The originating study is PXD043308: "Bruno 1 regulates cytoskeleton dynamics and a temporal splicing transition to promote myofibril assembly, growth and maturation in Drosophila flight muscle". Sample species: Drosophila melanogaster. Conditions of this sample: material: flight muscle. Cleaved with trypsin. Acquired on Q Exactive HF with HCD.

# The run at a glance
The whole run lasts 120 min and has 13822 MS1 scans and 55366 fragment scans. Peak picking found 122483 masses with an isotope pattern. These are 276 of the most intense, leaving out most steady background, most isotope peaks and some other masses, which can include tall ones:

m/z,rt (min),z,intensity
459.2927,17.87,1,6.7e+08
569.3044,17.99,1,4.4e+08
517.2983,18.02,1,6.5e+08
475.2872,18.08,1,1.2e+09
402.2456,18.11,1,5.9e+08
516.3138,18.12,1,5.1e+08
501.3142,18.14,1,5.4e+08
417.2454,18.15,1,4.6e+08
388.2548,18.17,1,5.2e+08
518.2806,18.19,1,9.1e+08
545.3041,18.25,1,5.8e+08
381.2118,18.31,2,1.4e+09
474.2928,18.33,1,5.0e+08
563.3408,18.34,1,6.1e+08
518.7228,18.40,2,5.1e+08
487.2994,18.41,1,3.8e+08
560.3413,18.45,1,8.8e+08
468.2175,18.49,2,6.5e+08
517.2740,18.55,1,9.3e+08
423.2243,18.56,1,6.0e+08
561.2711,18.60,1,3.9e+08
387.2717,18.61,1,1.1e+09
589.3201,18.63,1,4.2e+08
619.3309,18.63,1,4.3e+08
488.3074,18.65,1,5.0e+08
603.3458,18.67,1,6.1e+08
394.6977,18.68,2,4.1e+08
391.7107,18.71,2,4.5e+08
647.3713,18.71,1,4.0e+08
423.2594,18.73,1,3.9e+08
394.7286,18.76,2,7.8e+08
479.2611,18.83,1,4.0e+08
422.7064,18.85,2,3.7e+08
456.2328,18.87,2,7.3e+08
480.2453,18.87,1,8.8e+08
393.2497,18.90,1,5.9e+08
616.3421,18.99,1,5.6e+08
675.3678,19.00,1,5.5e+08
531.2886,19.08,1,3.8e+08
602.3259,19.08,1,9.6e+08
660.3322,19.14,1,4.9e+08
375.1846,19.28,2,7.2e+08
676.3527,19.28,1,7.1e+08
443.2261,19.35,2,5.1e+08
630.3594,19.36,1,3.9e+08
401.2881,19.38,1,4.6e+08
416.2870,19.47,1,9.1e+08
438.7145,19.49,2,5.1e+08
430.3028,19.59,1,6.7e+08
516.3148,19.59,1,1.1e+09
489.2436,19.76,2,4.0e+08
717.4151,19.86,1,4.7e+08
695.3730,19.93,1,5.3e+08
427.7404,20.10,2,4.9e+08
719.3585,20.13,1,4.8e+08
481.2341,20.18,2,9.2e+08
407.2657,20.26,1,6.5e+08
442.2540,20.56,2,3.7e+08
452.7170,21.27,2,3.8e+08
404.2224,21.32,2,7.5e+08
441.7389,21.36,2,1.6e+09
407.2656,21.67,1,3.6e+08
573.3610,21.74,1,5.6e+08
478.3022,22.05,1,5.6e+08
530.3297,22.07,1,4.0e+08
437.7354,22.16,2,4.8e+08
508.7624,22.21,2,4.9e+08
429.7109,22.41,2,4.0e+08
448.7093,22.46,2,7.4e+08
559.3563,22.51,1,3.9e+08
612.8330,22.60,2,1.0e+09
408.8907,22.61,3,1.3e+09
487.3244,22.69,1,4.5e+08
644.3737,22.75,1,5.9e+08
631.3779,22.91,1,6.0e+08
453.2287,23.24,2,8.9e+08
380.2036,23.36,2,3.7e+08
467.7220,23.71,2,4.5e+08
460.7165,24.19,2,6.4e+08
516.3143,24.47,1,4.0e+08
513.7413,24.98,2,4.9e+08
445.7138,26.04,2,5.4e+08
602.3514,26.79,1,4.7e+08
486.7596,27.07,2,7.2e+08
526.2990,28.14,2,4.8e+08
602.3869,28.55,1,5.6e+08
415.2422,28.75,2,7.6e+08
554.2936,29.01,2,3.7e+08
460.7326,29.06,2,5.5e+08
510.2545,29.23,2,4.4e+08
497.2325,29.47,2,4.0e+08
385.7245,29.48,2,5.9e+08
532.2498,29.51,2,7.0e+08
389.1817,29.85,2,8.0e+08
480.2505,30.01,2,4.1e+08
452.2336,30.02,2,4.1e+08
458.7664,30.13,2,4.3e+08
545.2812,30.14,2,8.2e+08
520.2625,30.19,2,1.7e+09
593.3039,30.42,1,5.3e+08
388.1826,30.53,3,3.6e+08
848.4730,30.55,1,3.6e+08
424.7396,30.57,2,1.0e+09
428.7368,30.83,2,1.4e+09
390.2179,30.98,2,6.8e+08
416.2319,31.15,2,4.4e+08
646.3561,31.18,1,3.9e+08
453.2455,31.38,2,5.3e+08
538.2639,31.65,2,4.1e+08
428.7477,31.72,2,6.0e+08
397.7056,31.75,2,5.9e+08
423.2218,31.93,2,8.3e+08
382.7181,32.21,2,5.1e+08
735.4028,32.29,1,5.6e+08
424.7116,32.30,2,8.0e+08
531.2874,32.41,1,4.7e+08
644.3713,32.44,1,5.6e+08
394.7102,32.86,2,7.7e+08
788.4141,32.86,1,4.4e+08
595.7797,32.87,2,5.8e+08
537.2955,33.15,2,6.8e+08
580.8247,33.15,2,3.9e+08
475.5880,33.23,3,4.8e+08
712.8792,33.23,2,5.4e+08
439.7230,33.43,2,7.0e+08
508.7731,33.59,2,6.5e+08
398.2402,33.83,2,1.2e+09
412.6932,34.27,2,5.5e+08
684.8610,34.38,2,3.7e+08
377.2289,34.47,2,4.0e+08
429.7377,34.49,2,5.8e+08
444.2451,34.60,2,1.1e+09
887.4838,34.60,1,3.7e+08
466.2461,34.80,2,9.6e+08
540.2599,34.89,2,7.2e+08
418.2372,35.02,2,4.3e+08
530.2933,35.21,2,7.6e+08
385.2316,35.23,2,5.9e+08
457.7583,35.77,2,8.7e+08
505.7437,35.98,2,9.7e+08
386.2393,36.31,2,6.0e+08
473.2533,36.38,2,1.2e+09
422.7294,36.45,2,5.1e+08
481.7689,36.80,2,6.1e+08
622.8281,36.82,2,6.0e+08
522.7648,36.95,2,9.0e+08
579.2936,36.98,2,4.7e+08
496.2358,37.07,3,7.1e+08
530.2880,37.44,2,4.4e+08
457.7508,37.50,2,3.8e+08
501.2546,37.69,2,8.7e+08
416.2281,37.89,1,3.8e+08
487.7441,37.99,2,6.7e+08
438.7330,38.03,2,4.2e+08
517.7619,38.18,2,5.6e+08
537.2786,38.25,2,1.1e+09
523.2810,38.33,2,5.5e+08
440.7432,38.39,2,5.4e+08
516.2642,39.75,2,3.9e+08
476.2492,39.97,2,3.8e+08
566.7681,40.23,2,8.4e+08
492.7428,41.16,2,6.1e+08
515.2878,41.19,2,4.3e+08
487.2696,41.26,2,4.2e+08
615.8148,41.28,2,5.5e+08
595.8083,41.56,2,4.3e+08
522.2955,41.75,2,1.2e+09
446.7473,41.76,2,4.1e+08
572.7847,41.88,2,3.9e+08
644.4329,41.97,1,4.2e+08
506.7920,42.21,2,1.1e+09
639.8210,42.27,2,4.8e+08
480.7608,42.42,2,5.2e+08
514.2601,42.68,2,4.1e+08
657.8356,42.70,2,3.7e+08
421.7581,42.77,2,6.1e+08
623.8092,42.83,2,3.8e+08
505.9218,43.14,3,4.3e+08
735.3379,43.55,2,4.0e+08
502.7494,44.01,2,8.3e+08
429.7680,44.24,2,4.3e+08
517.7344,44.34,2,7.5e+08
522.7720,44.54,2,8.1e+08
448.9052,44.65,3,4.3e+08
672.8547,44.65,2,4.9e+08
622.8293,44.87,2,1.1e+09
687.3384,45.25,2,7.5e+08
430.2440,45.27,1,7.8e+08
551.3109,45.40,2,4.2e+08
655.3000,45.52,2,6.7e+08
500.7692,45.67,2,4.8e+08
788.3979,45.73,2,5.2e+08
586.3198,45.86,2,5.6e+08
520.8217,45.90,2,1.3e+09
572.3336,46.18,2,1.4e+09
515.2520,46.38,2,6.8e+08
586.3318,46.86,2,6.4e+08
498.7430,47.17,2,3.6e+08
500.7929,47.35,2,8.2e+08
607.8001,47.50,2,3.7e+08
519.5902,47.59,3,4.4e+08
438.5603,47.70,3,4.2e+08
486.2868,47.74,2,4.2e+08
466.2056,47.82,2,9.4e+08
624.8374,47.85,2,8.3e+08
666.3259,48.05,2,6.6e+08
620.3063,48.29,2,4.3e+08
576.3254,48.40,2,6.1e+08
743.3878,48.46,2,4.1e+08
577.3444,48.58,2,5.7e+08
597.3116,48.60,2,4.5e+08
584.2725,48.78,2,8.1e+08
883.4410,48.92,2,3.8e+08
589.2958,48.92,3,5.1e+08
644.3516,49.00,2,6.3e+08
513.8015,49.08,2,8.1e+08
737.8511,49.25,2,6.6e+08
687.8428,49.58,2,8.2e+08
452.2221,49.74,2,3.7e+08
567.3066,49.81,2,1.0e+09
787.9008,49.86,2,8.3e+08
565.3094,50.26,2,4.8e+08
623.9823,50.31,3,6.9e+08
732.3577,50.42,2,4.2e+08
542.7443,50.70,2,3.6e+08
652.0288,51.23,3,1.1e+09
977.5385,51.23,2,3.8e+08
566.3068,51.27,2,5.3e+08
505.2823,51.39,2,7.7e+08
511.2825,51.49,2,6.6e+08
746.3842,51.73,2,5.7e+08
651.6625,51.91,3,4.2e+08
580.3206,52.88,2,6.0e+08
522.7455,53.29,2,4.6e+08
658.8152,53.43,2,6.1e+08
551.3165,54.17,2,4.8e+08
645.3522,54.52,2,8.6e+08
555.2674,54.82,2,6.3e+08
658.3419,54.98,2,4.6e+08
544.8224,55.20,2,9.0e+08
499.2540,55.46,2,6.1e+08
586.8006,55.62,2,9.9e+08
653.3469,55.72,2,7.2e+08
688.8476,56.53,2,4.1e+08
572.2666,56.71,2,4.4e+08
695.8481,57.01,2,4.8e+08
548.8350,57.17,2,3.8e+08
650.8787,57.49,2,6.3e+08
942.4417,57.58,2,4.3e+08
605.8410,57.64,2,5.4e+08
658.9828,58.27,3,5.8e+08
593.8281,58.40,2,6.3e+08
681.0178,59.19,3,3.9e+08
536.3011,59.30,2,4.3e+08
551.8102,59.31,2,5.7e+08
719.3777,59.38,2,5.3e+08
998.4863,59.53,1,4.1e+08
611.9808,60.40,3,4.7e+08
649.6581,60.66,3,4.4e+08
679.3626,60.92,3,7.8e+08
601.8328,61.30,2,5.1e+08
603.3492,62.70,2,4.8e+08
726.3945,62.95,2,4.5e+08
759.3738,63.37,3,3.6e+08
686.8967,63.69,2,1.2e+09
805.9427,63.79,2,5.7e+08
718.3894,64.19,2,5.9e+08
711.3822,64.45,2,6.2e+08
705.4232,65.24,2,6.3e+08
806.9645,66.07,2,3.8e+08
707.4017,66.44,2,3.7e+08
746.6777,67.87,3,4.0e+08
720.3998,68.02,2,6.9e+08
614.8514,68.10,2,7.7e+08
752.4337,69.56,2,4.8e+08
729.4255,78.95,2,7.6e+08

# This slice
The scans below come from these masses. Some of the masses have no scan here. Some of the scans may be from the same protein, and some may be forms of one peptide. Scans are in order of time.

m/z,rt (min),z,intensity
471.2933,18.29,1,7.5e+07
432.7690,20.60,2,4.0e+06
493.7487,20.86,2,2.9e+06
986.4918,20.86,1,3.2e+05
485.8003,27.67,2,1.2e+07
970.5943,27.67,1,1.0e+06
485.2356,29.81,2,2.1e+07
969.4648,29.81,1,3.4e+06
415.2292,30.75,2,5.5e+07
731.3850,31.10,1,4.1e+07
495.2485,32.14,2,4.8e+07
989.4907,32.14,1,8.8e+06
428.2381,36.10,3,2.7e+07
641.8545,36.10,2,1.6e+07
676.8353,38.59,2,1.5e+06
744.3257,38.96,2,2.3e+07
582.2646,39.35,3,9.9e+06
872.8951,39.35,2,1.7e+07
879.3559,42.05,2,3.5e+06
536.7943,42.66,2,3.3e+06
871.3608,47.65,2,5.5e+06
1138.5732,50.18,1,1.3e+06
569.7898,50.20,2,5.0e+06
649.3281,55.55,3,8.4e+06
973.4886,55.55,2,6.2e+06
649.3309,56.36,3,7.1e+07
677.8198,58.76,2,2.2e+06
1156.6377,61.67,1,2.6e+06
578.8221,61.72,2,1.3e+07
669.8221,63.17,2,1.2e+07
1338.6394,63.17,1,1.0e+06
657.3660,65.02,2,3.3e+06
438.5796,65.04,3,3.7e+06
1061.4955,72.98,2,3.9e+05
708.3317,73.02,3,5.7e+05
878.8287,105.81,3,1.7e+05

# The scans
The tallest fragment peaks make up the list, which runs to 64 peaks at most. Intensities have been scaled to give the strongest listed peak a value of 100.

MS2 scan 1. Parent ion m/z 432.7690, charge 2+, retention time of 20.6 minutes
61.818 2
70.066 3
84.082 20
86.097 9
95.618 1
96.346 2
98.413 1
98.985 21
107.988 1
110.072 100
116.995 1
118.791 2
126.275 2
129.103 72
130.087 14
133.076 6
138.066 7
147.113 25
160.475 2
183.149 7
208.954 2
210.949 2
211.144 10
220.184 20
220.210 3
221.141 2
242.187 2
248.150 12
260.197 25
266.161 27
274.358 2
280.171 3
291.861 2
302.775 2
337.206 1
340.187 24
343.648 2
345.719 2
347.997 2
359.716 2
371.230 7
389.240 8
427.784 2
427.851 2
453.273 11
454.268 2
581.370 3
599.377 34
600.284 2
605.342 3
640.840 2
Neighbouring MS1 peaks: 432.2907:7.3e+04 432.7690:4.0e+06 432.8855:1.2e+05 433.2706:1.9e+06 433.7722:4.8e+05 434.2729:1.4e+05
Ranking:
  HKPIELK, uncertain, 40%
Protein: Protein Obscurin (Obsc, A8DYP0), if the peptide is right
Fragment assignments: immonium H = 110.072, y1-H2O = 129.103, y5 = 599.377, b2 = 266.161, y1 = 147.113, y2 = 260.197, internal-PIE = 340.187, immonium K-NH3 = 84.082, y1-NH3 = 130.087, b2-H2O = 248.150, internal-PIEL = 453.273, internal-PI = 211.144, immonium L/I = 86.097, y3 = 389.240, internal-PI-CO = 183.149, y3-H2O = 371.230, y5-H2O = 581.370, immonium P = 70.066, b5 = 605.342, y2-H2O = 242.187, b6 2+ = 359.716

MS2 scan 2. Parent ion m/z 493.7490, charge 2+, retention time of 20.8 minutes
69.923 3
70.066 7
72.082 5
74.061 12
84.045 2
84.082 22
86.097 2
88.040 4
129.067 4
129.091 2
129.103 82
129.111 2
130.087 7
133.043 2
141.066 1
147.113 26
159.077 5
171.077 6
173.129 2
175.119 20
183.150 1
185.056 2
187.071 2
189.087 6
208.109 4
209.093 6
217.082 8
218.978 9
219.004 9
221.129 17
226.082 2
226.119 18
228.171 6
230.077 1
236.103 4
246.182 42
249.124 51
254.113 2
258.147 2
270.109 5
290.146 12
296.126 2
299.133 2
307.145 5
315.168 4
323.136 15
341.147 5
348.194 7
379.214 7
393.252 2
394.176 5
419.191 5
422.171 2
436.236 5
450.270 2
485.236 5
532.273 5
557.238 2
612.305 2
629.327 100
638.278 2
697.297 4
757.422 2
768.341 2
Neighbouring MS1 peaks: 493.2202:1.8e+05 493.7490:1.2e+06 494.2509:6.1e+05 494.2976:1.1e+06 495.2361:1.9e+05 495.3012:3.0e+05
Ranking:
  DNKPLEDR, secure, 99%
Protein: Protein Obscurin (Obsc, A8DYP0)
Fragment assignments: y5 = 629.327, immonium K-NH3 = 84.082, y1 = 175.119, y2 = 290.146, y6 2+ = 379.214, immonium P = 70.066, b3-NH3 = 341.147, y4 = 532.273, precursor-NH3 2+ = 485.236, y3 = 419.191, y7 2+ = 436.236, a1 = 88.040, y5 2+ = 315.168, y6 = 757.422, immonium L/I = 86.097, y5-NH3 = 612.305, immonium E-H2O = 84.045, b2 = 230.077

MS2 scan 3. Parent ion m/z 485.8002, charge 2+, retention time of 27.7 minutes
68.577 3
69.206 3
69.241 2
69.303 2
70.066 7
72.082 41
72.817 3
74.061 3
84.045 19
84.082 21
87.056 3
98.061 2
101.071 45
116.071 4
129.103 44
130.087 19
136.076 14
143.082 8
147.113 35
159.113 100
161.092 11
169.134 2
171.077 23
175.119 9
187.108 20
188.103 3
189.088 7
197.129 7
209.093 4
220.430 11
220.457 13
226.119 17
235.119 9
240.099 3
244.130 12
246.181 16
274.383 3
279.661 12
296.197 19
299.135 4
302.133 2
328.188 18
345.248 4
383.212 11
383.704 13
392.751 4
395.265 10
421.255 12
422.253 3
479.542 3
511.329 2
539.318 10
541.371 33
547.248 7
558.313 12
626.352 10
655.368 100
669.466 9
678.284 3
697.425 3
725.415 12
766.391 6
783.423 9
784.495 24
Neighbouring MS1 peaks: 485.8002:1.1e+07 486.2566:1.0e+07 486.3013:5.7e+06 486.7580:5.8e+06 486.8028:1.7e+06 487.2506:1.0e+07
Ranking:
  SVDKPVVVK, secure, 99%
Protein: Protein Obscurin (Obsc, A8DYP0)
Fragment assignments: a2 = 159.113, y1-H2O = 129.103, immonium V = 72.082, y1 = 147.113, y5 = 541.371, y7 = 784.495, immonium K-NH3 = 84.082, b2 = 187.108, y1-NH3 = 130.087, internal-PVV = 296.197, y2 = 246.181, b7 = 725.415, b6 = 626.352, internal-PVVV = 395.265, y6 = 669.466, immonium P = 70.066, y7 2+ = 392.751, y3 = 345.248, a7 = 697.425, b3 = 302.133
Probable co-eluting peptide: STQPHFVR (2+, m/z 486.26): y1 = 175.119, b2 = 189.088, y3 = 421.255, y4 = 558.313, y5 = 655.368, y6 = 783.423

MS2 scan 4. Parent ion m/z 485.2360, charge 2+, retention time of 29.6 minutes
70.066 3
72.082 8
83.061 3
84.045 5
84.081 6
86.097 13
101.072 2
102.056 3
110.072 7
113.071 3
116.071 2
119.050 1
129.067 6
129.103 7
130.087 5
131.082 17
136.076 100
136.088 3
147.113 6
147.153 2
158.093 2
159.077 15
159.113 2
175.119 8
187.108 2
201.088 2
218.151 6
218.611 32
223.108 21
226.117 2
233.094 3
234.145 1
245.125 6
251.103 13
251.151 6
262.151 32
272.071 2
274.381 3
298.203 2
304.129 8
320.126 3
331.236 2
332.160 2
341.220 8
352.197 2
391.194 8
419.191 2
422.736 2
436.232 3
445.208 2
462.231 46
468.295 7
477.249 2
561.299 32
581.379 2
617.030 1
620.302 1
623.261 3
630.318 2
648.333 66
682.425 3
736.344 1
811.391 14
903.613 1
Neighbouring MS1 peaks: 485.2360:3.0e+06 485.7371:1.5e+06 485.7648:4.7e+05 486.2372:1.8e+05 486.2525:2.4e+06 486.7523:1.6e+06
Ranking:
  ASYSVAESR, secure, 99%
Protein: Protein Obscurin (Obsc, A8DYP0)
Fragment assignments: immonium Y = 136.076, y6 = 648.333, y4 = 462.231, y2 = 262.151, y5 = 561.299, y4-NH3 2+ = 223.108, a2 = 131.082, b2 = 159.077, y7 = 811.391, internal-SY = 251.103, b3-H2O = 304.129, y1 = 175.119, immonium V = 72.082, y3 = 391.194, y2-NH3 = 245.125, immonium E-H2O = 84.045, immonium E = 102.056, internal-SY-H2O = 233.094, y4-NH3 = 445.208, internal-AE = 201.088, y6-H2O = 630.318, internal-SV-CO = 159.113, internal-SV = 187.108, y1-NH3 = 158.093

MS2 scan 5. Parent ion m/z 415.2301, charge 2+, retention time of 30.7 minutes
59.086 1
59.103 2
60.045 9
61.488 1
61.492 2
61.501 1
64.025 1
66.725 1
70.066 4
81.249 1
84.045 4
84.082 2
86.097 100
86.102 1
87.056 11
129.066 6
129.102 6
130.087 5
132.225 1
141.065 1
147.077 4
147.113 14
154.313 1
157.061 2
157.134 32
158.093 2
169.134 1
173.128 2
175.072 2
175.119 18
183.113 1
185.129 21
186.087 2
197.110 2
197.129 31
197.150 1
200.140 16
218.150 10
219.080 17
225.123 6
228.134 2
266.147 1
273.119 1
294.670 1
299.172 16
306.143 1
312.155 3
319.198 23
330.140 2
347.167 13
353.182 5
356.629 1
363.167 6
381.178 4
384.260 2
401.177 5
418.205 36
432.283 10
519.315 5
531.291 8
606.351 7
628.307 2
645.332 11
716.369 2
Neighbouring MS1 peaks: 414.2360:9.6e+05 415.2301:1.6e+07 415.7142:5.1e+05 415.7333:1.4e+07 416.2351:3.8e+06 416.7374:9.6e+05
Ranking:
  LANIAGDR, secure, 99%
Protein: Protein Obscurin (Obsc, A8DYP0)
Fragment assignments: immonium L/I = 86.097, y4 = 418.205, a2 = 157.134, b2 = 185.129, y1 = 175.119, internal-NI-CO = 200.140, b3 = 299.172, y3 = 347.167, y6 = 645.332, immonium N = 87.056, y5 = 531.291, internal-AG = 129.066, y4-NH3 = 401.177, internal-AN = 186.087, y6-NH3 = 628.307, y3-NH3 = 330.140, internal-NI = 228.134, y7 = 716.369, y1-NH3 = 158.093, y2-NH3 = 273.119, y5 2+ = 266.147

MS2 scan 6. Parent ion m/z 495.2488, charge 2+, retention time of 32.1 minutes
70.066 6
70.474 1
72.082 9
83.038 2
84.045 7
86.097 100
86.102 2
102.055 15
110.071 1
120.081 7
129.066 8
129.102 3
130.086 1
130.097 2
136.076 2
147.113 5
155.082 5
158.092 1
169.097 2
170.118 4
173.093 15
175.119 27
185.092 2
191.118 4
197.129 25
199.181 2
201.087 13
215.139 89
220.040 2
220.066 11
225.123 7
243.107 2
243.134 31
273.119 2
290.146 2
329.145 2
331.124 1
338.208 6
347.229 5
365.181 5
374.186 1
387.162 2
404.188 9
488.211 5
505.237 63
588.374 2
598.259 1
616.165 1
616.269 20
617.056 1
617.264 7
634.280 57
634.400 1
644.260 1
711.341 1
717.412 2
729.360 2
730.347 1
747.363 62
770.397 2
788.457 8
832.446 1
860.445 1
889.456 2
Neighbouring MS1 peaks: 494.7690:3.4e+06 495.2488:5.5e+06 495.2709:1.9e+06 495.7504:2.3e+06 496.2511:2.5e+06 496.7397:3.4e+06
Ranking:
  EILETNDR, secure, 99%
Protein: Protein Obscurin (Obsc, A8DYP0)
Fragment assignments: immonium L/I = 86.097, a2 = 215.139, y4 = 505.237, y6 = 747.363, y5 = 634.280, b2 = 243.134, y1 = 175.119, y5-H2O = 616.269, a1 = 102.055, y3 = 404.188, b2-H2O = 225.123, immonium E-H2O = 84.045, b3-H2O = 338.208, y6-H2O 2+ = 365.181, y4-NH3 = 488.211, y2-NH3 = 273.119, y3-NH3 = 387.162, y2 = 290.146, y6-H2O = 729.360, internal-TND = 331.124, y1-NH3 = 158.092, y6 2+ = 374.186, y7 = 860.445
Probable co-eluting peptide: AEAEQITVK (2+, m/z 494.77): y1 = 147.113, b2 = 201.087, y3 = 347.229, y5 = 588.374, y6 = 717.412, y7 = 788.457

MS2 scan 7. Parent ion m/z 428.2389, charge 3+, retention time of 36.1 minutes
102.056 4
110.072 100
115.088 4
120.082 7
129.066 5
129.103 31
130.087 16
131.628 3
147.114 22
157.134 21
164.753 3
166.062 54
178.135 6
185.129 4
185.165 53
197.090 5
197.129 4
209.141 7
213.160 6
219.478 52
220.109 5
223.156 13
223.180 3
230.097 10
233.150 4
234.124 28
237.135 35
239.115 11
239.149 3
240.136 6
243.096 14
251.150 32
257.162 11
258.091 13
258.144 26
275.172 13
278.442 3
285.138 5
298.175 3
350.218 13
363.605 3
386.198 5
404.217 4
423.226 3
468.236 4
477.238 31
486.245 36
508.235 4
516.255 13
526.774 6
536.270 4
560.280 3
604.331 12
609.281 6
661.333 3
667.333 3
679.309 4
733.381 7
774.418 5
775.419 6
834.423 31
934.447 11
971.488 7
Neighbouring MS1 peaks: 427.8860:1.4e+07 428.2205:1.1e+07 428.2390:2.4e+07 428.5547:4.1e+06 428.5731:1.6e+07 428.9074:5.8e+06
Ranking:
  VLVHTESLEQK, secure, 99%
Protein: Protein Obscurin (Obsc, A8DYP0)
Fragment assignments: immonium H = 110.072, a2 = 185.165, y8 2+ = 486.245, internal-VH = 237.135, y1-H2O = 129.103, y8-H2O 2+ = 477.238, y7 = 834.423, y2-NH3 = 258.144, y1 = 147.114, y1-NH3 = 130.087, internal-LVH = 350.218, y2 = 275.172, y5 = 604.331, internal-HT = 239.115, y2-H2O = 257.162, y6 = 733.381, internal-VH-CO = 209.141, y8 = 971.488, b2 = 213.160, y9-H2O 2+ = 526.774, y3-H2O = 386.198, immonium E = 102.056, y3 = 404.217
Probable co-eluting peptide: IHPC(+57.02)LTHFEK (3+, m/z 427.89): b2 = 251.150, y3 = 423.226, b4 = 508.235, y5 = 661.333, y6 = 774.418, y7 = 934.447

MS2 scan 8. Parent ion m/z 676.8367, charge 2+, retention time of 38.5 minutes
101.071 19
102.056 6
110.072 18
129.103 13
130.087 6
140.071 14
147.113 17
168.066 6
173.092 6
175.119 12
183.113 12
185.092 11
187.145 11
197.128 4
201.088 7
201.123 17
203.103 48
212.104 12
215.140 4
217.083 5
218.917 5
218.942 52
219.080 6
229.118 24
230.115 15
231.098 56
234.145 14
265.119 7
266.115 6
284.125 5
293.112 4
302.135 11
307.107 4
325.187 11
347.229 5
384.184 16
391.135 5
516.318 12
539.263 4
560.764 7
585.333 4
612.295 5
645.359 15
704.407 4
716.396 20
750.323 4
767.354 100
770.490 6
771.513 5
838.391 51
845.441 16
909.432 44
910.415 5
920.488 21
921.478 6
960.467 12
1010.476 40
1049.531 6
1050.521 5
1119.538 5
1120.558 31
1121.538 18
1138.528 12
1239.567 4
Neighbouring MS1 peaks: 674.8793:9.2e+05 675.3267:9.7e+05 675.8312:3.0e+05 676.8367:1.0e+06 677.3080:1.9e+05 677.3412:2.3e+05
Ranking:
  ITQTAAPMNSYR, secure, 99%
Protein: Protein Obscurin (Obsc, A8DYP0)
Fragment assignments: y6 = 767.354, y7 = 838.391, y8 = 909.432, y9 = 1010.476, immonium Q = 101.071, y6 2+ = 384.184, y1 = 175.119, y10 = 1138.528, a2 = 187.145, b3-H2O = 325.187, y10-H2O 2+ = 560.764, b2 = 215.140, y6-NH3 = 750.323, b2-H2O = 197.128, y11 = 1239.567, y4 = 539.263

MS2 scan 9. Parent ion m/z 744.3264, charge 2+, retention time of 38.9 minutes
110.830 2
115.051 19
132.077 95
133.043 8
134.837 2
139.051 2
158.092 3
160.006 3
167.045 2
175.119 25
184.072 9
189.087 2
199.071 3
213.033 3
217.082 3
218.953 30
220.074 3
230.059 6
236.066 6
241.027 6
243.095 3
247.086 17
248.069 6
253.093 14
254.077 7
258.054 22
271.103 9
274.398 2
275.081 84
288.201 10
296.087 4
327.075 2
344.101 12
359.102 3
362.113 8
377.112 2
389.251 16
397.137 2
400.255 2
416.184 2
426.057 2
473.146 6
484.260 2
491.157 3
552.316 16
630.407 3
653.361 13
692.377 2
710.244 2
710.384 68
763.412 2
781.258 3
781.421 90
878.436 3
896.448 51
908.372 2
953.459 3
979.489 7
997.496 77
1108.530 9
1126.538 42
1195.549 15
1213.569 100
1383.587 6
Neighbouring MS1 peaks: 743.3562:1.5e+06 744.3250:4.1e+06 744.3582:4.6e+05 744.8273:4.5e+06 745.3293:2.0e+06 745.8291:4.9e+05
Ranking:
  NC(+57.02)SETDAGTYTIR, secure, 99%
Protein: Protein Obscurin (Obsc, A8DYP0)
Fragment assignments: y11 = 1213.569, y7 = 781.421, b2 = 275.081, y9 = 997.496, y6 = 710.384, y8 = 896.448, y10 = 1126.538, y1 = 175.119, b2-NH3 = 258.054, a2 = 247.086, y4 = 552.316, y3 = 389.251, y11-H2O = 1195.549, y5 = 653.361, b3-H2O = 344.101, y2 = 288.201, y10-H2O = 1108.530, immonium C(cam) = 133.043, b3 = 362.113, y9-H2O = 979.489, b4-H2O = 473.146, internal-C(+57.02)S-H2O = 230.059, internal-C(+57.02)S = 248.069, internal-C(+57.02)SE-H2O = 359.102, internal-SE = 217.082, internal-C(+57.02)S-CO = 220.074, internal-SE-H2O = 199.071, b4 = 491.157, y1-NH3 = 158.092, y8-H2O = 878.436, internal-C(+57.02)SE = 377.112, y6-H2O = 692.377, internal-SE-CO = 189.087, y7-H2O = 763.412

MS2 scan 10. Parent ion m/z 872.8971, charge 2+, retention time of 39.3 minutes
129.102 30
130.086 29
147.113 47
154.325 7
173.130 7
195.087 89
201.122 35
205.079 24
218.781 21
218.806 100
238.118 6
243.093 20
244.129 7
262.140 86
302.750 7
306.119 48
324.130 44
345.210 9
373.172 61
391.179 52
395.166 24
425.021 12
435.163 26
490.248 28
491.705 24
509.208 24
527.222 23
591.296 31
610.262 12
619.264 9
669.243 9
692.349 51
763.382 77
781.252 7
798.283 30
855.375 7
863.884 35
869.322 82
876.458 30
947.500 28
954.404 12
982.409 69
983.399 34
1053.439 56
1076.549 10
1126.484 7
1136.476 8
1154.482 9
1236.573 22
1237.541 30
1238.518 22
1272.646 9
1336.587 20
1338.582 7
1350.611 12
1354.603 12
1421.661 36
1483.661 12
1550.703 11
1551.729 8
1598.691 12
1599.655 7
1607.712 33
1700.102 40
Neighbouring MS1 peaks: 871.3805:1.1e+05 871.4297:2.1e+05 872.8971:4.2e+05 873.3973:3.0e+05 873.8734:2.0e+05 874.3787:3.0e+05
Ranking:
  HGEANC(+57.02)EAIATTVEDK, secure, 99%
Protein: Protein Obscurin (Obsc, A8DYP0)
Fragment assignments: b2 = 195.087, y2 = 262.140, b8 = 869.322, y7 = 763.382, b9 = 982.409, y3-H2O = 373.172, b10 = 1053.439, y3 = 391.179, y6 = 692.349, b3-H2O = 306.119, y1 = 147.113, b3 = 324.130, y13 = 1421.661, precursor-H2O 2+ = 863.884, internal-TV = 201.122, y15 = 1607.712, y5 = 591.296, b12-H2O = 1237.541, y1-H2O = 129.102, b7 = 798.283, y8 = 876.458, y1-NH3 = 130.086, y4 = 490.248, y9 = 947.500, b8 2+ = 435.163, b9 2+ = 491.705, b4 = 395.166, b5 = 509.208, b10 2+ = 527.222, y11 = 1236.573, b12-NH3 = 1238.518, b13-H2O = 1336.587, a9 = 954.404, b14 = 1483.661, y12 = 1350.611, b15 = 1598.691, b13 = 1354.603, y14 = 1550.703, y10 = 1076.549, b6 = 669.243, b11 = 1154.482, b12-H2O 2+ = 619.264, b11-H2O = 1136.476, b7-NH3 = 781.252, y2-H2O = 244.129, internal-TV-CO = 173.130

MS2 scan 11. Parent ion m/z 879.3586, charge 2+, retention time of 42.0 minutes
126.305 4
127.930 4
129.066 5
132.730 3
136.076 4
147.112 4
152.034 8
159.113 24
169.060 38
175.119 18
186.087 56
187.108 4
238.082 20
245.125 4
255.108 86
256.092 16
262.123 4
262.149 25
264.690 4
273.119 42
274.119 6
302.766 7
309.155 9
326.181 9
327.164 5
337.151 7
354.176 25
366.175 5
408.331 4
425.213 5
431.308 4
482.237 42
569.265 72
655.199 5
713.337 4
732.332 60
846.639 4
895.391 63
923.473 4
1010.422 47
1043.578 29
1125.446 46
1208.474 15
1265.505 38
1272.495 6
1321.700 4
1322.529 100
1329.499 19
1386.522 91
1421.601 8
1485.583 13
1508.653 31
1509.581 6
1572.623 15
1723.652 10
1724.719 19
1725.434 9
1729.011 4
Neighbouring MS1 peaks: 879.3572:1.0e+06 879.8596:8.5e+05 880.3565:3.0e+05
Ranking:
  GQSVGGM(+15.99)DDYYSGYSR, secure, 99%
Protein: Protein Obscurin (Obsc, A8DYP0)
Fragment assignments: y12-CH4SO = 1322.529, y12 = 1386.522, b3-H2O = 255.108, y5 = 569.265, y7 = 895.391, y6 = 732.332, b2 = 186.087, y8 = 1010.422, y9 = 1125.446, y4 = 482.237, b3 = 273.119, b2-NH3 = 169.060, y11-CH4SO = 1265.505, y2 = 262.149, b4-H2O = 354.176, internal-SV-CO = 159.113, y11 = 1329.499, y1 = 175.119, b3-NH3 = 256.092, y14 = 1572.623, y13 = 1485.583, y13-CH4SO = 1421.601, y10 = 1272.495, y3 = 425.213, internal-SV = 187.108, a3 = 245.125, immonium Y = 136.076

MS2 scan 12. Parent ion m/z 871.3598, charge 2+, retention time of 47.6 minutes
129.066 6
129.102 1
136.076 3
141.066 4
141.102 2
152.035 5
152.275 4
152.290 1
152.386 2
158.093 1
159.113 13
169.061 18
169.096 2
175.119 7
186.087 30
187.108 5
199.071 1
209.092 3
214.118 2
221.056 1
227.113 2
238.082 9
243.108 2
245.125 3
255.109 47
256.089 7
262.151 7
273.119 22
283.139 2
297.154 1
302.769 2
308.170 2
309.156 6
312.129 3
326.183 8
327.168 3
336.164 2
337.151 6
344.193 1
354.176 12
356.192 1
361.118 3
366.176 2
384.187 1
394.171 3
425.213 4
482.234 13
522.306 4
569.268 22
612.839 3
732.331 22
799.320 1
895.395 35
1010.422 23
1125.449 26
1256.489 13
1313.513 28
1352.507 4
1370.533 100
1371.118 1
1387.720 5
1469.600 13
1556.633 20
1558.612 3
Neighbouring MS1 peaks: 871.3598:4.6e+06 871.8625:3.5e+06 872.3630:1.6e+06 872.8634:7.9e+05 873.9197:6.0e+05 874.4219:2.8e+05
Relative to scan 11, this peptide measures about 16.00 Da lighter. The peaks in common include scan 11's y2, y3, y4, y5, y6, y7, y8 and y9. Shifted by that mass: scan 11's y10 to 1256.489, y11 to 1313.513, y12 to 1370.533, y13 to 1469.600, y14 to 1556.633.
Ranking:
  GQSVGGMDDYYSGYSR, secure, 99%
Protein: Protein Obscurin (Obsc, A8DYP0)
Fragment assignments: y12 = 1370.533, b3-H2O = 255.109, y7 = 895.395, b2 = 186.087, y11 = 1313.513, y9 = 1125.449, y8 = 1010.422, y6 = 732.331, b3 = 273.119, y5 = 569.268, y14 = 1556.633, b2-NH3 = 169.061, internal-SV-CO = 159.113, y10 = 1256.489, y4 = 482.234, y13 = 1469.600, b4-H2O = 354.176, y2 = 262.151, y1 = 175.119, b3-NH3 = 256.089, internal-SV = 187.108, y3 = 425.213, internal-GGMD = 361.118, immonium Y = 136.076, a3 = 245.125, internal-VGG = 214.118, internal-SV-H2O = 169.096, a2 = 158.093

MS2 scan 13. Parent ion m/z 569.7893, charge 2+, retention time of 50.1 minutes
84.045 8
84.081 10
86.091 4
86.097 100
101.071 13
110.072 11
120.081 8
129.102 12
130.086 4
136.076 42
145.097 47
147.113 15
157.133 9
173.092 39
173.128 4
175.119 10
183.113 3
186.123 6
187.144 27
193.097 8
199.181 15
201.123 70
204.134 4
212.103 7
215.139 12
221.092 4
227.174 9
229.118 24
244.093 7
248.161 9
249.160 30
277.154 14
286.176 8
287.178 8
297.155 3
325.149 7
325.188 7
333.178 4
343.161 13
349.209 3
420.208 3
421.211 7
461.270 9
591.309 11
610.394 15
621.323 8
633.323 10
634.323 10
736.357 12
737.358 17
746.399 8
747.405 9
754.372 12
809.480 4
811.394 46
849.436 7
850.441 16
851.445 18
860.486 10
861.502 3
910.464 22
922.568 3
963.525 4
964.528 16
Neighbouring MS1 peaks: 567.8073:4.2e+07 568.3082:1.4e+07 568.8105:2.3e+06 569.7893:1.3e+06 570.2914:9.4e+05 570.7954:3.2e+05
Ranking:
  DIVGYSESLR, secure, 99%
Protein: Protein Obscurin (Obsc, A8DYP0)
Fragment assignments: immonium L/I = 86.097, a2 = 201.123, y7 = 811.394, immonium Y = 136.076, b2 = 229.118, y8 = 910.464, y6 = 754.372, y6-H2O = 736.357, y5 = 591.309, y1 = 175.119, immonium E-H2O = 84.045

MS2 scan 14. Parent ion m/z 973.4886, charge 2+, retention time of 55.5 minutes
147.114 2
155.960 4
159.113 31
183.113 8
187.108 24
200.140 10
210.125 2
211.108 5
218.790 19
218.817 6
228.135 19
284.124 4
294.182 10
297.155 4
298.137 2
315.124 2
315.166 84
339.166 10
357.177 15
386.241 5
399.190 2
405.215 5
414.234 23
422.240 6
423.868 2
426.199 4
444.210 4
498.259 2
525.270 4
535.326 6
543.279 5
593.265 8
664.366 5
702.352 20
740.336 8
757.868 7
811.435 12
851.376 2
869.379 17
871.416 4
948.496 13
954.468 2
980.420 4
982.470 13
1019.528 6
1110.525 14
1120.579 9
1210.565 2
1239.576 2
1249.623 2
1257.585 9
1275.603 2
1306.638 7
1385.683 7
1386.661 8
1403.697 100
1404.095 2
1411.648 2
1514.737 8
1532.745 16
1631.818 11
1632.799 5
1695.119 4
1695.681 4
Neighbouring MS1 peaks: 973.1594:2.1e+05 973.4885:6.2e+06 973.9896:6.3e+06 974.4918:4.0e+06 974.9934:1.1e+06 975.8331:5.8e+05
Ranking:
  SVQVEPGETAHFEIQFK, secure, 99%
Protein: Protein Obscurin (Obsc, A8DYP0)
Fragment assignments: y12 = 1403.697, b3 = 315.166, a2 = 159.113, b2 = 187.108, b4 = 414.234, y12 2+ = 702.352, internal-VQ = 228.135, y13 = 1532.745, internal-QVE = 357.177, y7 = 948.496, y6 = 811.435, y14 = 1631.818, y2 = 294.182, internal-QVE-H2O = 339.166, internal-VQ-CO = 200.140, y9 = 1120.579, y13-H2O = 1514.737, y12-NH3 = 1386.661, internal-PGETAH = 593.265, y12-H2O = 1385.683, y13-H2O 2+ = 757.868, y11 = 1306.638, y8 = 1019.528, y4 = 535.326, y3 = 422.240, a4 = 386.241, y5 = 664.366, b5 = 543.279, y3-NH3 = 405.215, b5-H2O = 525.270, b3-H2O = 297.155, internal-EPG = 284.124, b13 = 1411.648, b3-NH3 = 298.137, y1 = 147.114, y10 = 1249.623

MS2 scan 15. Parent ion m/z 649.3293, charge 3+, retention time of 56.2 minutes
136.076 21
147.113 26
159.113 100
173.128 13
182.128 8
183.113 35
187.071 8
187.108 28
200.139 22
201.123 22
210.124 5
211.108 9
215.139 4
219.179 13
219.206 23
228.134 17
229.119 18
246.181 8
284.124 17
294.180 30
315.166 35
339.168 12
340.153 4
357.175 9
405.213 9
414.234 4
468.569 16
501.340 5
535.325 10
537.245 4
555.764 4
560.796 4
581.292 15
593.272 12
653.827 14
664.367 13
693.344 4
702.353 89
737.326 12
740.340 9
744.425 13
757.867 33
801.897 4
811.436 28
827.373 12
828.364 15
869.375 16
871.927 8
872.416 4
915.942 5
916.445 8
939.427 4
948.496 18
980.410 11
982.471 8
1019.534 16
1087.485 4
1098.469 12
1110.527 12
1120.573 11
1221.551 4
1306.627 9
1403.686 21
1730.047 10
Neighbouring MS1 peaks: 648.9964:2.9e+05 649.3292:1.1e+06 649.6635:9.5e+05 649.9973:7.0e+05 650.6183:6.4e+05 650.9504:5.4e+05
Same neutral mass as scan 14, at another charge. Recurring here: that scan's y4, y5, y6, y7, y8, y9, y12 and y12 2+.
Ranking:
  SVQVEPGETAHFEIQFK, secure, 99%
Protein: Protein Obscurin (Obsc, A8DYP0)
Fragment assignments: a2 = 159.113, y12 2+ = 702.353, b3 = 315.166, y13-H2O 2+ = 757.867, y2 = 294.180, b2 = 187.108, y6 = 811.436, y1 = 147.113, internal-VQ-CO = 200.139, internal-VE-CO = 201.123, y12 = 1403.686, y7 = 948.496, internal-VE = 229.119, internal-VQ = 228.134, internal-EPG = 284.124, y8 = 1019.534, y11 2+ = 653.827, y5 = 664.367, internal-QVE-H2O = 339.168, internal-PGETAH = 593.272, y9 = 1120.573, y4 = 535.325, y3-NH3 = 405.213, internal-QVE = 357.175, internal-VE-H2O = 211.108, internal-GE = 187.071, y15-NH3 2+ = 871.927, b4 = 414.234, y12-H2O 2+ = 693.344, y9 2+ = 560.796

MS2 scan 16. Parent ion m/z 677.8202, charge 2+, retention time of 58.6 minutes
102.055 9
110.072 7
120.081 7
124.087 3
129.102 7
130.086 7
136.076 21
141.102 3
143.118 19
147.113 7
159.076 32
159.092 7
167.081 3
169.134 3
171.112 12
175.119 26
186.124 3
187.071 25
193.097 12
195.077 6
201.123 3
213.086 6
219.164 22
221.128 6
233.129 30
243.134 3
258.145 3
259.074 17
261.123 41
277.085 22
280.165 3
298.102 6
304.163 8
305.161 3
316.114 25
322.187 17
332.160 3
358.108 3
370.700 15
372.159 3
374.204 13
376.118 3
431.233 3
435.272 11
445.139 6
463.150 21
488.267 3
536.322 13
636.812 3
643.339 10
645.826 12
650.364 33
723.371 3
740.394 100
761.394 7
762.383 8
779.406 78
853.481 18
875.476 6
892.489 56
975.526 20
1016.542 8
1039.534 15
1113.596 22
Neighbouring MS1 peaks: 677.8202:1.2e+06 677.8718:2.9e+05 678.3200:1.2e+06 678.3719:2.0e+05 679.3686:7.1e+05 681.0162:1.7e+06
Ranking:
  DAEM(+15.99)IENTLFR, secure, 99%
Protein: Protein Obscurin (Obsc, A8DYP0)
Fragment assignments: y6 = 779.406, y7 = 892.489, y5 = 650.364, a2 = 159.076, y1 = 175.119, b3 = 316.114, b2 = 187.071, internal-EM(+15.99) = 277.085, b4 = 463.150, y8-CH4SO = 975.526, internal-EM(+15.99)-H2O = 259.074, y2 = 322.187, y8 = 1039.534, y4 = 536.322, y3 = 435.272, immonium E = 102.055, y6-NH3 = 762.383, y6-H2O = 761.394, immonium F = 120.081, b3-H2O = 298.102, b4-H2O = 445.139, y2-NH3 = 305.161, internal-IE = 243.134
Probable co-eluting peptide: GIAPYLPPLEER (2+, m/z 677.87): b2 = 171.112, y2 = 304.163, y5 = 643.339, y6 = 740.394, y7 = 853.481, y8 = 1016.542, y9 = 1113.596

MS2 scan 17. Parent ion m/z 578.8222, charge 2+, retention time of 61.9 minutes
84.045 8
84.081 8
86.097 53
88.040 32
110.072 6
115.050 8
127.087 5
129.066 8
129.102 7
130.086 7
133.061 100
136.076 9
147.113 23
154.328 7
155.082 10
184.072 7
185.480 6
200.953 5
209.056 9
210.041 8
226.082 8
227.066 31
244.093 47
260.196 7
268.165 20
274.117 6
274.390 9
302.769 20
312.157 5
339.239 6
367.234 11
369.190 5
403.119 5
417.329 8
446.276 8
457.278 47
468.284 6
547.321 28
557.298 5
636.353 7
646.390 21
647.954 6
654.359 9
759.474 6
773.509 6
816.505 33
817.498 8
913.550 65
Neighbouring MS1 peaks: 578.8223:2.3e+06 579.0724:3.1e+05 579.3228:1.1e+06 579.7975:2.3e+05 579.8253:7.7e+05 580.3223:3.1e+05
Ranking:
  DQPGLVTWLK, secure, 99%
Protein: Protein Obscurin (Obsc, A8DYP0)
Fragment assignments: y8 = 913.550, immonium L/I = 86.097, b2 = 244.093, y8 2+ = 457.278, y7 = 816.505, a1 = 88.040, b2-NH3 = 227.066, y4 = 547.321, y1 = 147.113, y5 = 646.390, internal-PGL = 268.165, internal-PGLV = 367.234, internal-PG = 155.082, internal-PGLVTW = 654.359, b2-H2O = 226.082, immonium Q-NH3 = 84.045, immonium K-NH3 = 84.081, y3 = 446.276, y1-H2O = 129.102, y2 = 260.196, y1-NH3 = 130.086, y6 = 759.474, internal-PGLVT = 468.284, internal-PG-CO = 127.087

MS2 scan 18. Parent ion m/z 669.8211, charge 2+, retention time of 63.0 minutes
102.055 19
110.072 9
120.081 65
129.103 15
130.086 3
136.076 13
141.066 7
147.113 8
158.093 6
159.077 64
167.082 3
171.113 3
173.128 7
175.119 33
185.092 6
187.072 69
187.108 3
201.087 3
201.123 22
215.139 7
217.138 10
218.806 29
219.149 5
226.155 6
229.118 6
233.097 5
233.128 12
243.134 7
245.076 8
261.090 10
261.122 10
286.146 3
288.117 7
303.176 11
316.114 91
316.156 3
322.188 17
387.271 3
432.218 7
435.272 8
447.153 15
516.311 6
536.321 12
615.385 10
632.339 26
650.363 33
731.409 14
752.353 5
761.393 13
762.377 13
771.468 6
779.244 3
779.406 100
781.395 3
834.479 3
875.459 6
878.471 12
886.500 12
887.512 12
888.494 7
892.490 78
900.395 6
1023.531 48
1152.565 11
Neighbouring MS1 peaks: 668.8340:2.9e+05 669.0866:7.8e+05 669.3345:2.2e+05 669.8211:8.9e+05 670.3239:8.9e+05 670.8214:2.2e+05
Compared with scan 16, this peptide measures about 16.00 Da lighter. Recurring here: that scan's b3, y1, y2, y3, y4, y5, y6 and y7. Shifted by that mass: that scan's b4 to 447.153, y8 to 1023.531.
Ranking:
  DAEMIENTLFR, secure, 99%
Protein: Protein Obscurin (Obsc, A8DYP0)
Fragment assignments: y6 = 779.406, b3 = 316.114, y7 = 892.490, b2 = 187.072, immonium F = 120.081, a2 = 159.077, y8 = 1023.531, y1 = 175.119, y5 = 650.363, immonium E = 102.055, y2 = 322.188, b4 = 447.153, y6-NH3 = 762.377, y6-H2O = 761.393, y4 = 536.321, y9 = 1152.565, internal-EM = 261.090, y3 = 435.272, internal-IE = 243.134, a3 = 288.117, internal-TL = 215.139, y1-NH3 = 158.093, y7-NH3 = 875.459, internal-EM-CO = 233.097, internal-AE = 201.087

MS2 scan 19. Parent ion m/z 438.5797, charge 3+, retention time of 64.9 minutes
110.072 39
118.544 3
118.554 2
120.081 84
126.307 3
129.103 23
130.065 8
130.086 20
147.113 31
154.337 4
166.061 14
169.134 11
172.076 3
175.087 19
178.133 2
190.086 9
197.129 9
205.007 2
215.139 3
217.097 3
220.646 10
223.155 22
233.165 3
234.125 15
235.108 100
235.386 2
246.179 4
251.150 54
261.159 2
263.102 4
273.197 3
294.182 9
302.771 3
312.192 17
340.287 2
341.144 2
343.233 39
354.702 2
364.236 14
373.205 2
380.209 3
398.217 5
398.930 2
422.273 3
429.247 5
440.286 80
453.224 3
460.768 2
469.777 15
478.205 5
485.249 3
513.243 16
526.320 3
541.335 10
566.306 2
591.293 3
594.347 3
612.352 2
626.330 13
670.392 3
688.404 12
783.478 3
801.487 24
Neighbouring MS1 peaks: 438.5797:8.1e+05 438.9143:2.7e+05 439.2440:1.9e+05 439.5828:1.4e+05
Ranking:
  DFLHIFTPPVK, secure, 99%
Protein: Protein Obscurin (Obsc, A8DYP0)
Fragment assignments: a2 = 235.108, immonium F = 120.081, y4 = 440.286, internal-LH = 251.150, y3 = 343.233, immonium H = 110.072, y1 = 147.113, y7 = 801.487, y1-H2O = 129.103, internal-LH-CO = 223.155, y1-NH3 = 130.086, b4 = 513.243, y8 2+ = 469.777, internal-LHI = 364.236, b5 = 626.330, y6 = 688.404, internal-PV-CO = 169.134, y4 2+ = 220.646, y5 = 541.335, internal-PV = 197.129, internal-PPV = 294.182, internal-FLH = 398.217, y2 = 246.179, b2 = 263.102, y9 2+ = 526.320, y4-H2O = 422.273, a4 = 485.249, internal-FL-CO = 233.165, y6-H2O = 670.392, y7-H2O = 783.478, internal-FL = 261.159, y8-H2O 2+ = 460.768

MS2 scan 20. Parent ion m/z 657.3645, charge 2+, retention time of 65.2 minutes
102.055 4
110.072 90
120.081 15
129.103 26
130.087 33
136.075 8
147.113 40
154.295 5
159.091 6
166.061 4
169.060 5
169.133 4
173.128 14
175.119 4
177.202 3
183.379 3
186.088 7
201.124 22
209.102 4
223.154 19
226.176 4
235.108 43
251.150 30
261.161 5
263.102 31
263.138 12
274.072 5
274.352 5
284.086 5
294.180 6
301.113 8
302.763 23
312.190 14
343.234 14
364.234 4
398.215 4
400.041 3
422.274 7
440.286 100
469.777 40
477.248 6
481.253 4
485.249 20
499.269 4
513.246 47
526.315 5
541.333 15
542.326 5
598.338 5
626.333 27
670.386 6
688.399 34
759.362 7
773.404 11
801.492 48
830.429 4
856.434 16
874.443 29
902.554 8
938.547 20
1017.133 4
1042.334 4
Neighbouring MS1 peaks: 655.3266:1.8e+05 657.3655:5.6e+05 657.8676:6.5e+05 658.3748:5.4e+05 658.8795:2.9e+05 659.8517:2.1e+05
The same neutral mass as scan 19, at another charge and at about the same time. The peaks in common include that scan's y1, y3, y4, y5, y6, y7, y8 2+ and y9 2+.
Ranking:
  DFLHIFTPPVK, secure, 99%
Protein: Protein Obscurin (Obsc, A8DYP0)
Fragment assignments: y4 = 440.286, immonium H = 110.072, y7 = 801.492, b4 = 513.246, a2 = 235.108, y8 2+ = 469.777, y1 = 147.113, y6 = 688.399, y1-NH3 = 130.087, b2 = 263.102, internal-LH = 251.150, b7 = 874.443, b5 = 626.333, y1-H2O = 129.103, y8 = 938.547, a4 = 485.249, internal-LH-CO = 223.154, b7-H2O = 856.434, immonium F = 120.081, y5 = 541.333, y3 = 343.234, b6 = 773.404, y4-H2O = 422.274, internal-PPV = 294.180, y6-H2O = 670.386, b8-H2O 2+ = 477.248, a5 = 598.338, y9 2+ = 526.315, internal-FL = 261.161, internal-HIFT = 499.269, internal-LHI = 364.234

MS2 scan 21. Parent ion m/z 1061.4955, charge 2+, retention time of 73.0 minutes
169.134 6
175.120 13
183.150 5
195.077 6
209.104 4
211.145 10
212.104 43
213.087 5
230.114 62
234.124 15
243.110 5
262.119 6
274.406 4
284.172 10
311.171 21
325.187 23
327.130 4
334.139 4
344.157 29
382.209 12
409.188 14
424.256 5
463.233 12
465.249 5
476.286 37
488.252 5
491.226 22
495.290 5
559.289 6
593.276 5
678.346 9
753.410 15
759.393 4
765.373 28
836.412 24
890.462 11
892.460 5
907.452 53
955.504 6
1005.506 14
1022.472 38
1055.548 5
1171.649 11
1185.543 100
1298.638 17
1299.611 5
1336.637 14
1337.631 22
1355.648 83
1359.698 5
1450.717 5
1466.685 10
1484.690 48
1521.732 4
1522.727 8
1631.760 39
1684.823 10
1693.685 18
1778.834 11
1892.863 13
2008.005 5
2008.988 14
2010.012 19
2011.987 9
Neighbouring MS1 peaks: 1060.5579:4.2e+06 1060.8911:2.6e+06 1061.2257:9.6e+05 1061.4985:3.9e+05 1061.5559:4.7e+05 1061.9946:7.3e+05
Ranking:
  TQNFFEGIYDAASSDTSLR, secure, 99%
Protein: Protein Obscurin (Obsc, A8DYP0)
Fragment assignments: y11 = 1185.543, y13 = 1355.648, b2 = 230.114, y9 = 907.452, y14 = 1484.690, b2-H2O = 212.104, y15 = 1631.760, y10 = 1022.472, y4 = 476.286, b3 = 344.157, y7 = 765.373, y8 = 836.412, y13-H2O = 1337.631, b4 = 491.226, y12 = 1298.638, internal-NF-CO = 234.124, internal-NFF = 409.188, y1 = 175.120, y17 = 1892.863, a4 = 463.233, y16 = 1778.834, y14-H2O = 1466.685, y6 = 678.346, internal-NF = 262.119, internal-QN = 243.110, b2-NH3 = 213.087, y11 2+ = 593.276, b3-NH3 = 327.130, internal-FEG = 334.139

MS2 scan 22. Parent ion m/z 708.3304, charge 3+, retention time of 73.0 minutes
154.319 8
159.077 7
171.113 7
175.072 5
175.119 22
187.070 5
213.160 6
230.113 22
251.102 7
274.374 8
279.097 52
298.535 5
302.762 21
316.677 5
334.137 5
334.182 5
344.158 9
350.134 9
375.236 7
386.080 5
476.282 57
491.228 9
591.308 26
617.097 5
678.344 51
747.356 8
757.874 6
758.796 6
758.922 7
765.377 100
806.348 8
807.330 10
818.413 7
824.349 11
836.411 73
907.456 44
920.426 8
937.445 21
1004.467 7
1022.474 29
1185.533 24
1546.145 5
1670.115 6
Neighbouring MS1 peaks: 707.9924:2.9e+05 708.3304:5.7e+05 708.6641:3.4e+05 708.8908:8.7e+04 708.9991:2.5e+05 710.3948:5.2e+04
Ranking:
  TQNFFEGIYDAASSDTSLR as its M+1 isotope, secure, 99%
Protein: Protein Obscurin (Obsc, A8DYP0)
Fragment assignments: y7 = 765.377, y8 = 836.411, y4 = 476.282, internal-YD = 279.097, y6 = 678.344, y9 = 907.456, y10 = 1022.474, y5 = 591.308, y11 = 1185.533, y1 = 175.119, b2 = 230.113, b8 = 937.445, b7 = 824.349, b7-NH3 = 807.330, b3 = 344.158, b4 = 491.228, internal-YDA = 350.134, b8-NH3 = 920.426, b7-H2O = 806.348, y7-H2O = 747.356, y8-H2O = 818.413, internal-GI = 171.113, internal-AS = 159.077, y10-H2O = 1004.467, internal-YD-CO = 251.102, y3 = 375.236, internal-SS = 175.072, internal-EG = 187.070

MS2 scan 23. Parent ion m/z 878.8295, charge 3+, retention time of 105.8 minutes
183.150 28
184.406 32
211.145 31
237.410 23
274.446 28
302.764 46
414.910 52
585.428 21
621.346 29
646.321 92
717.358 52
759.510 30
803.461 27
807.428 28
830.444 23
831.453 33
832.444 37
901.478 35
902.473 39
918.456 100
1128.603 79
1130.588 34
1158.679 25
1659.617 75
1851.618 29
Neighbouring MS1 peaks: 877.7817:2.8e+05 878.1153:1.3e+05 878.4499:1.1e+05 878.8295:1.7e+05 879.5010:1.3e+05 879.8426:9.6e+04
Ranking:
  MPGFFQPLPLIAYETTIEILIVK as its M+1 isotope, uncertain, 60%
Protein: Protein Obscurin (Obsc, A8DYP0), if the peptide is right
Fragment assignments: b8 = 918.456, b10 = 1128.603, y10 = 1158.679, y5 = 585.428

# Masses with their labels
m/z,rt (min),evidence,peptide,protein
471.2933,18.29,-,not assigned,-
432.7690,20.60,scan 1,HKPIELK (only a guess),"Obsc, if the peptide is right"
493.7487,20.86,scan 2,DNKPLEDR,Obsc
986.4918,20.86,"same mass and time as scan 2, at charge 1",DNKPLEDR,Obsc
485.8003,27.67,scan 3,SVDKPVVVK,Obsc
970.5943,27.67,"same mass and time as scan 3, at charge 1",SVDKPVVVK,Obsc
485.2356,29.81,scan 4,ASYSVAESR,Obsc
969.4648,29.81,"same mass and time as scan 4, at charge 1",ASYSVAESR,Obsc
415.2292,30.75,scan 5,LANIAGDR,Obsc
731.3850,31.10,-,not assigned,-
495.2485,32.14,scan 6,EILETNDR,Obsc
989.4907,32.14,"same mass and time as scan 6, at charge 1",EILETNDR,Obsc
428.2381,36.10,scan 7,VLVHTESLEQK,Obsc
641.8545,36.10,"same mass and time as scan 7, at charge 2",VLVHTESLEQK,Obsc
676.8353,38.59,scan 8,ITQTAAPMNSYR,Obsc
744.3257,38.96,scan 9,NC(+57.02)SETDAGTYTIR,Obsc
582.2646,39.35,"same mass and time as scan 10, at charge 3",HGEANC(+57.02)EAIATTVEDK,Obsc
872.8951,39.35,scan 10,HGEANC(+57.02)EAIATTVEDK,Obsc
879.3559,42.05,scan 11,GQSVGGM(+15.99)DDYYSGYSR,Obsc
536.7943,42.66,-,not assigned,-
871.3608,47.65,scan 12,GQSVGGMDDYYSGYSR,Obsc
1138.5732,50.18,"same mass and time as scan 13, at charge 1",DIVGYSESLR,Obsc
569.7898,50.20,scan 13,DIVGYSESLR,Obsc
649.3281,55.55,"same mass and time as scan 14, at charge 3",SVQVEPGETAHFEIQFK,Obsc
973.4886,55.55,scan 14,SVQVEPGETAHFEIQFK,Obsc
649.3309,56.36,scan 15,SVQVEPGETAHFEIQFK,Obsc
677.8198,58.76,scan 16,DAEM(+15.99)IENTLFR,Obsc
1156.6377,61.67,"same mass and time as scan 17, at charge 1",DQPGLVTWLK,Obsc
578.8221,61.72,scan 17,DQPGLVTWLK,Obsc
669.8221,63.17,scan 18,DAEMIENTLFR,Obsc
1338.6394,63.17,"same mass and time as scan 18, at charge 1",DAEMIENTLFR,Obsc
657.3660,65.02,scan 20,DFLHIFTPPVK,Obsc
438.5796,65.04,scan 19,DFLHIFTPPVK,Obsc
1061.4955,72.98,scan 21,TQNFFEGIYDAASSDTSLR,Obsc
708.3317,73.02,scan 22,TQNFFEGIYDAASSDTSLR as its M+1 isotope,Obsc
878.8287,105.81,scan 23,MPGFFQPLPLIAYETTIEILIVK as its M+1 isotope (uncertain),"Obsc, if the peptide is right"

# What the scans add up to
- Scans 2, 3, 4, 5, 6, 7, 8, 9, 10, 11, 12, 13, 14, 15, 16, 17, 18, 19, 20, 21 and 22: 16 peptides of Protein Obscurin (Obsc, A8DYP0). These scans cover residues 677-686, 720-727, 790-819, 853-863, 903-918, 988-996, 1013-1021, 1025-1059, 1064-1075, 1080-1092, 1131-1141, 1162-1169 and 1205-1220 of its 4218 residues. Scans 1 and 23 may belong here too.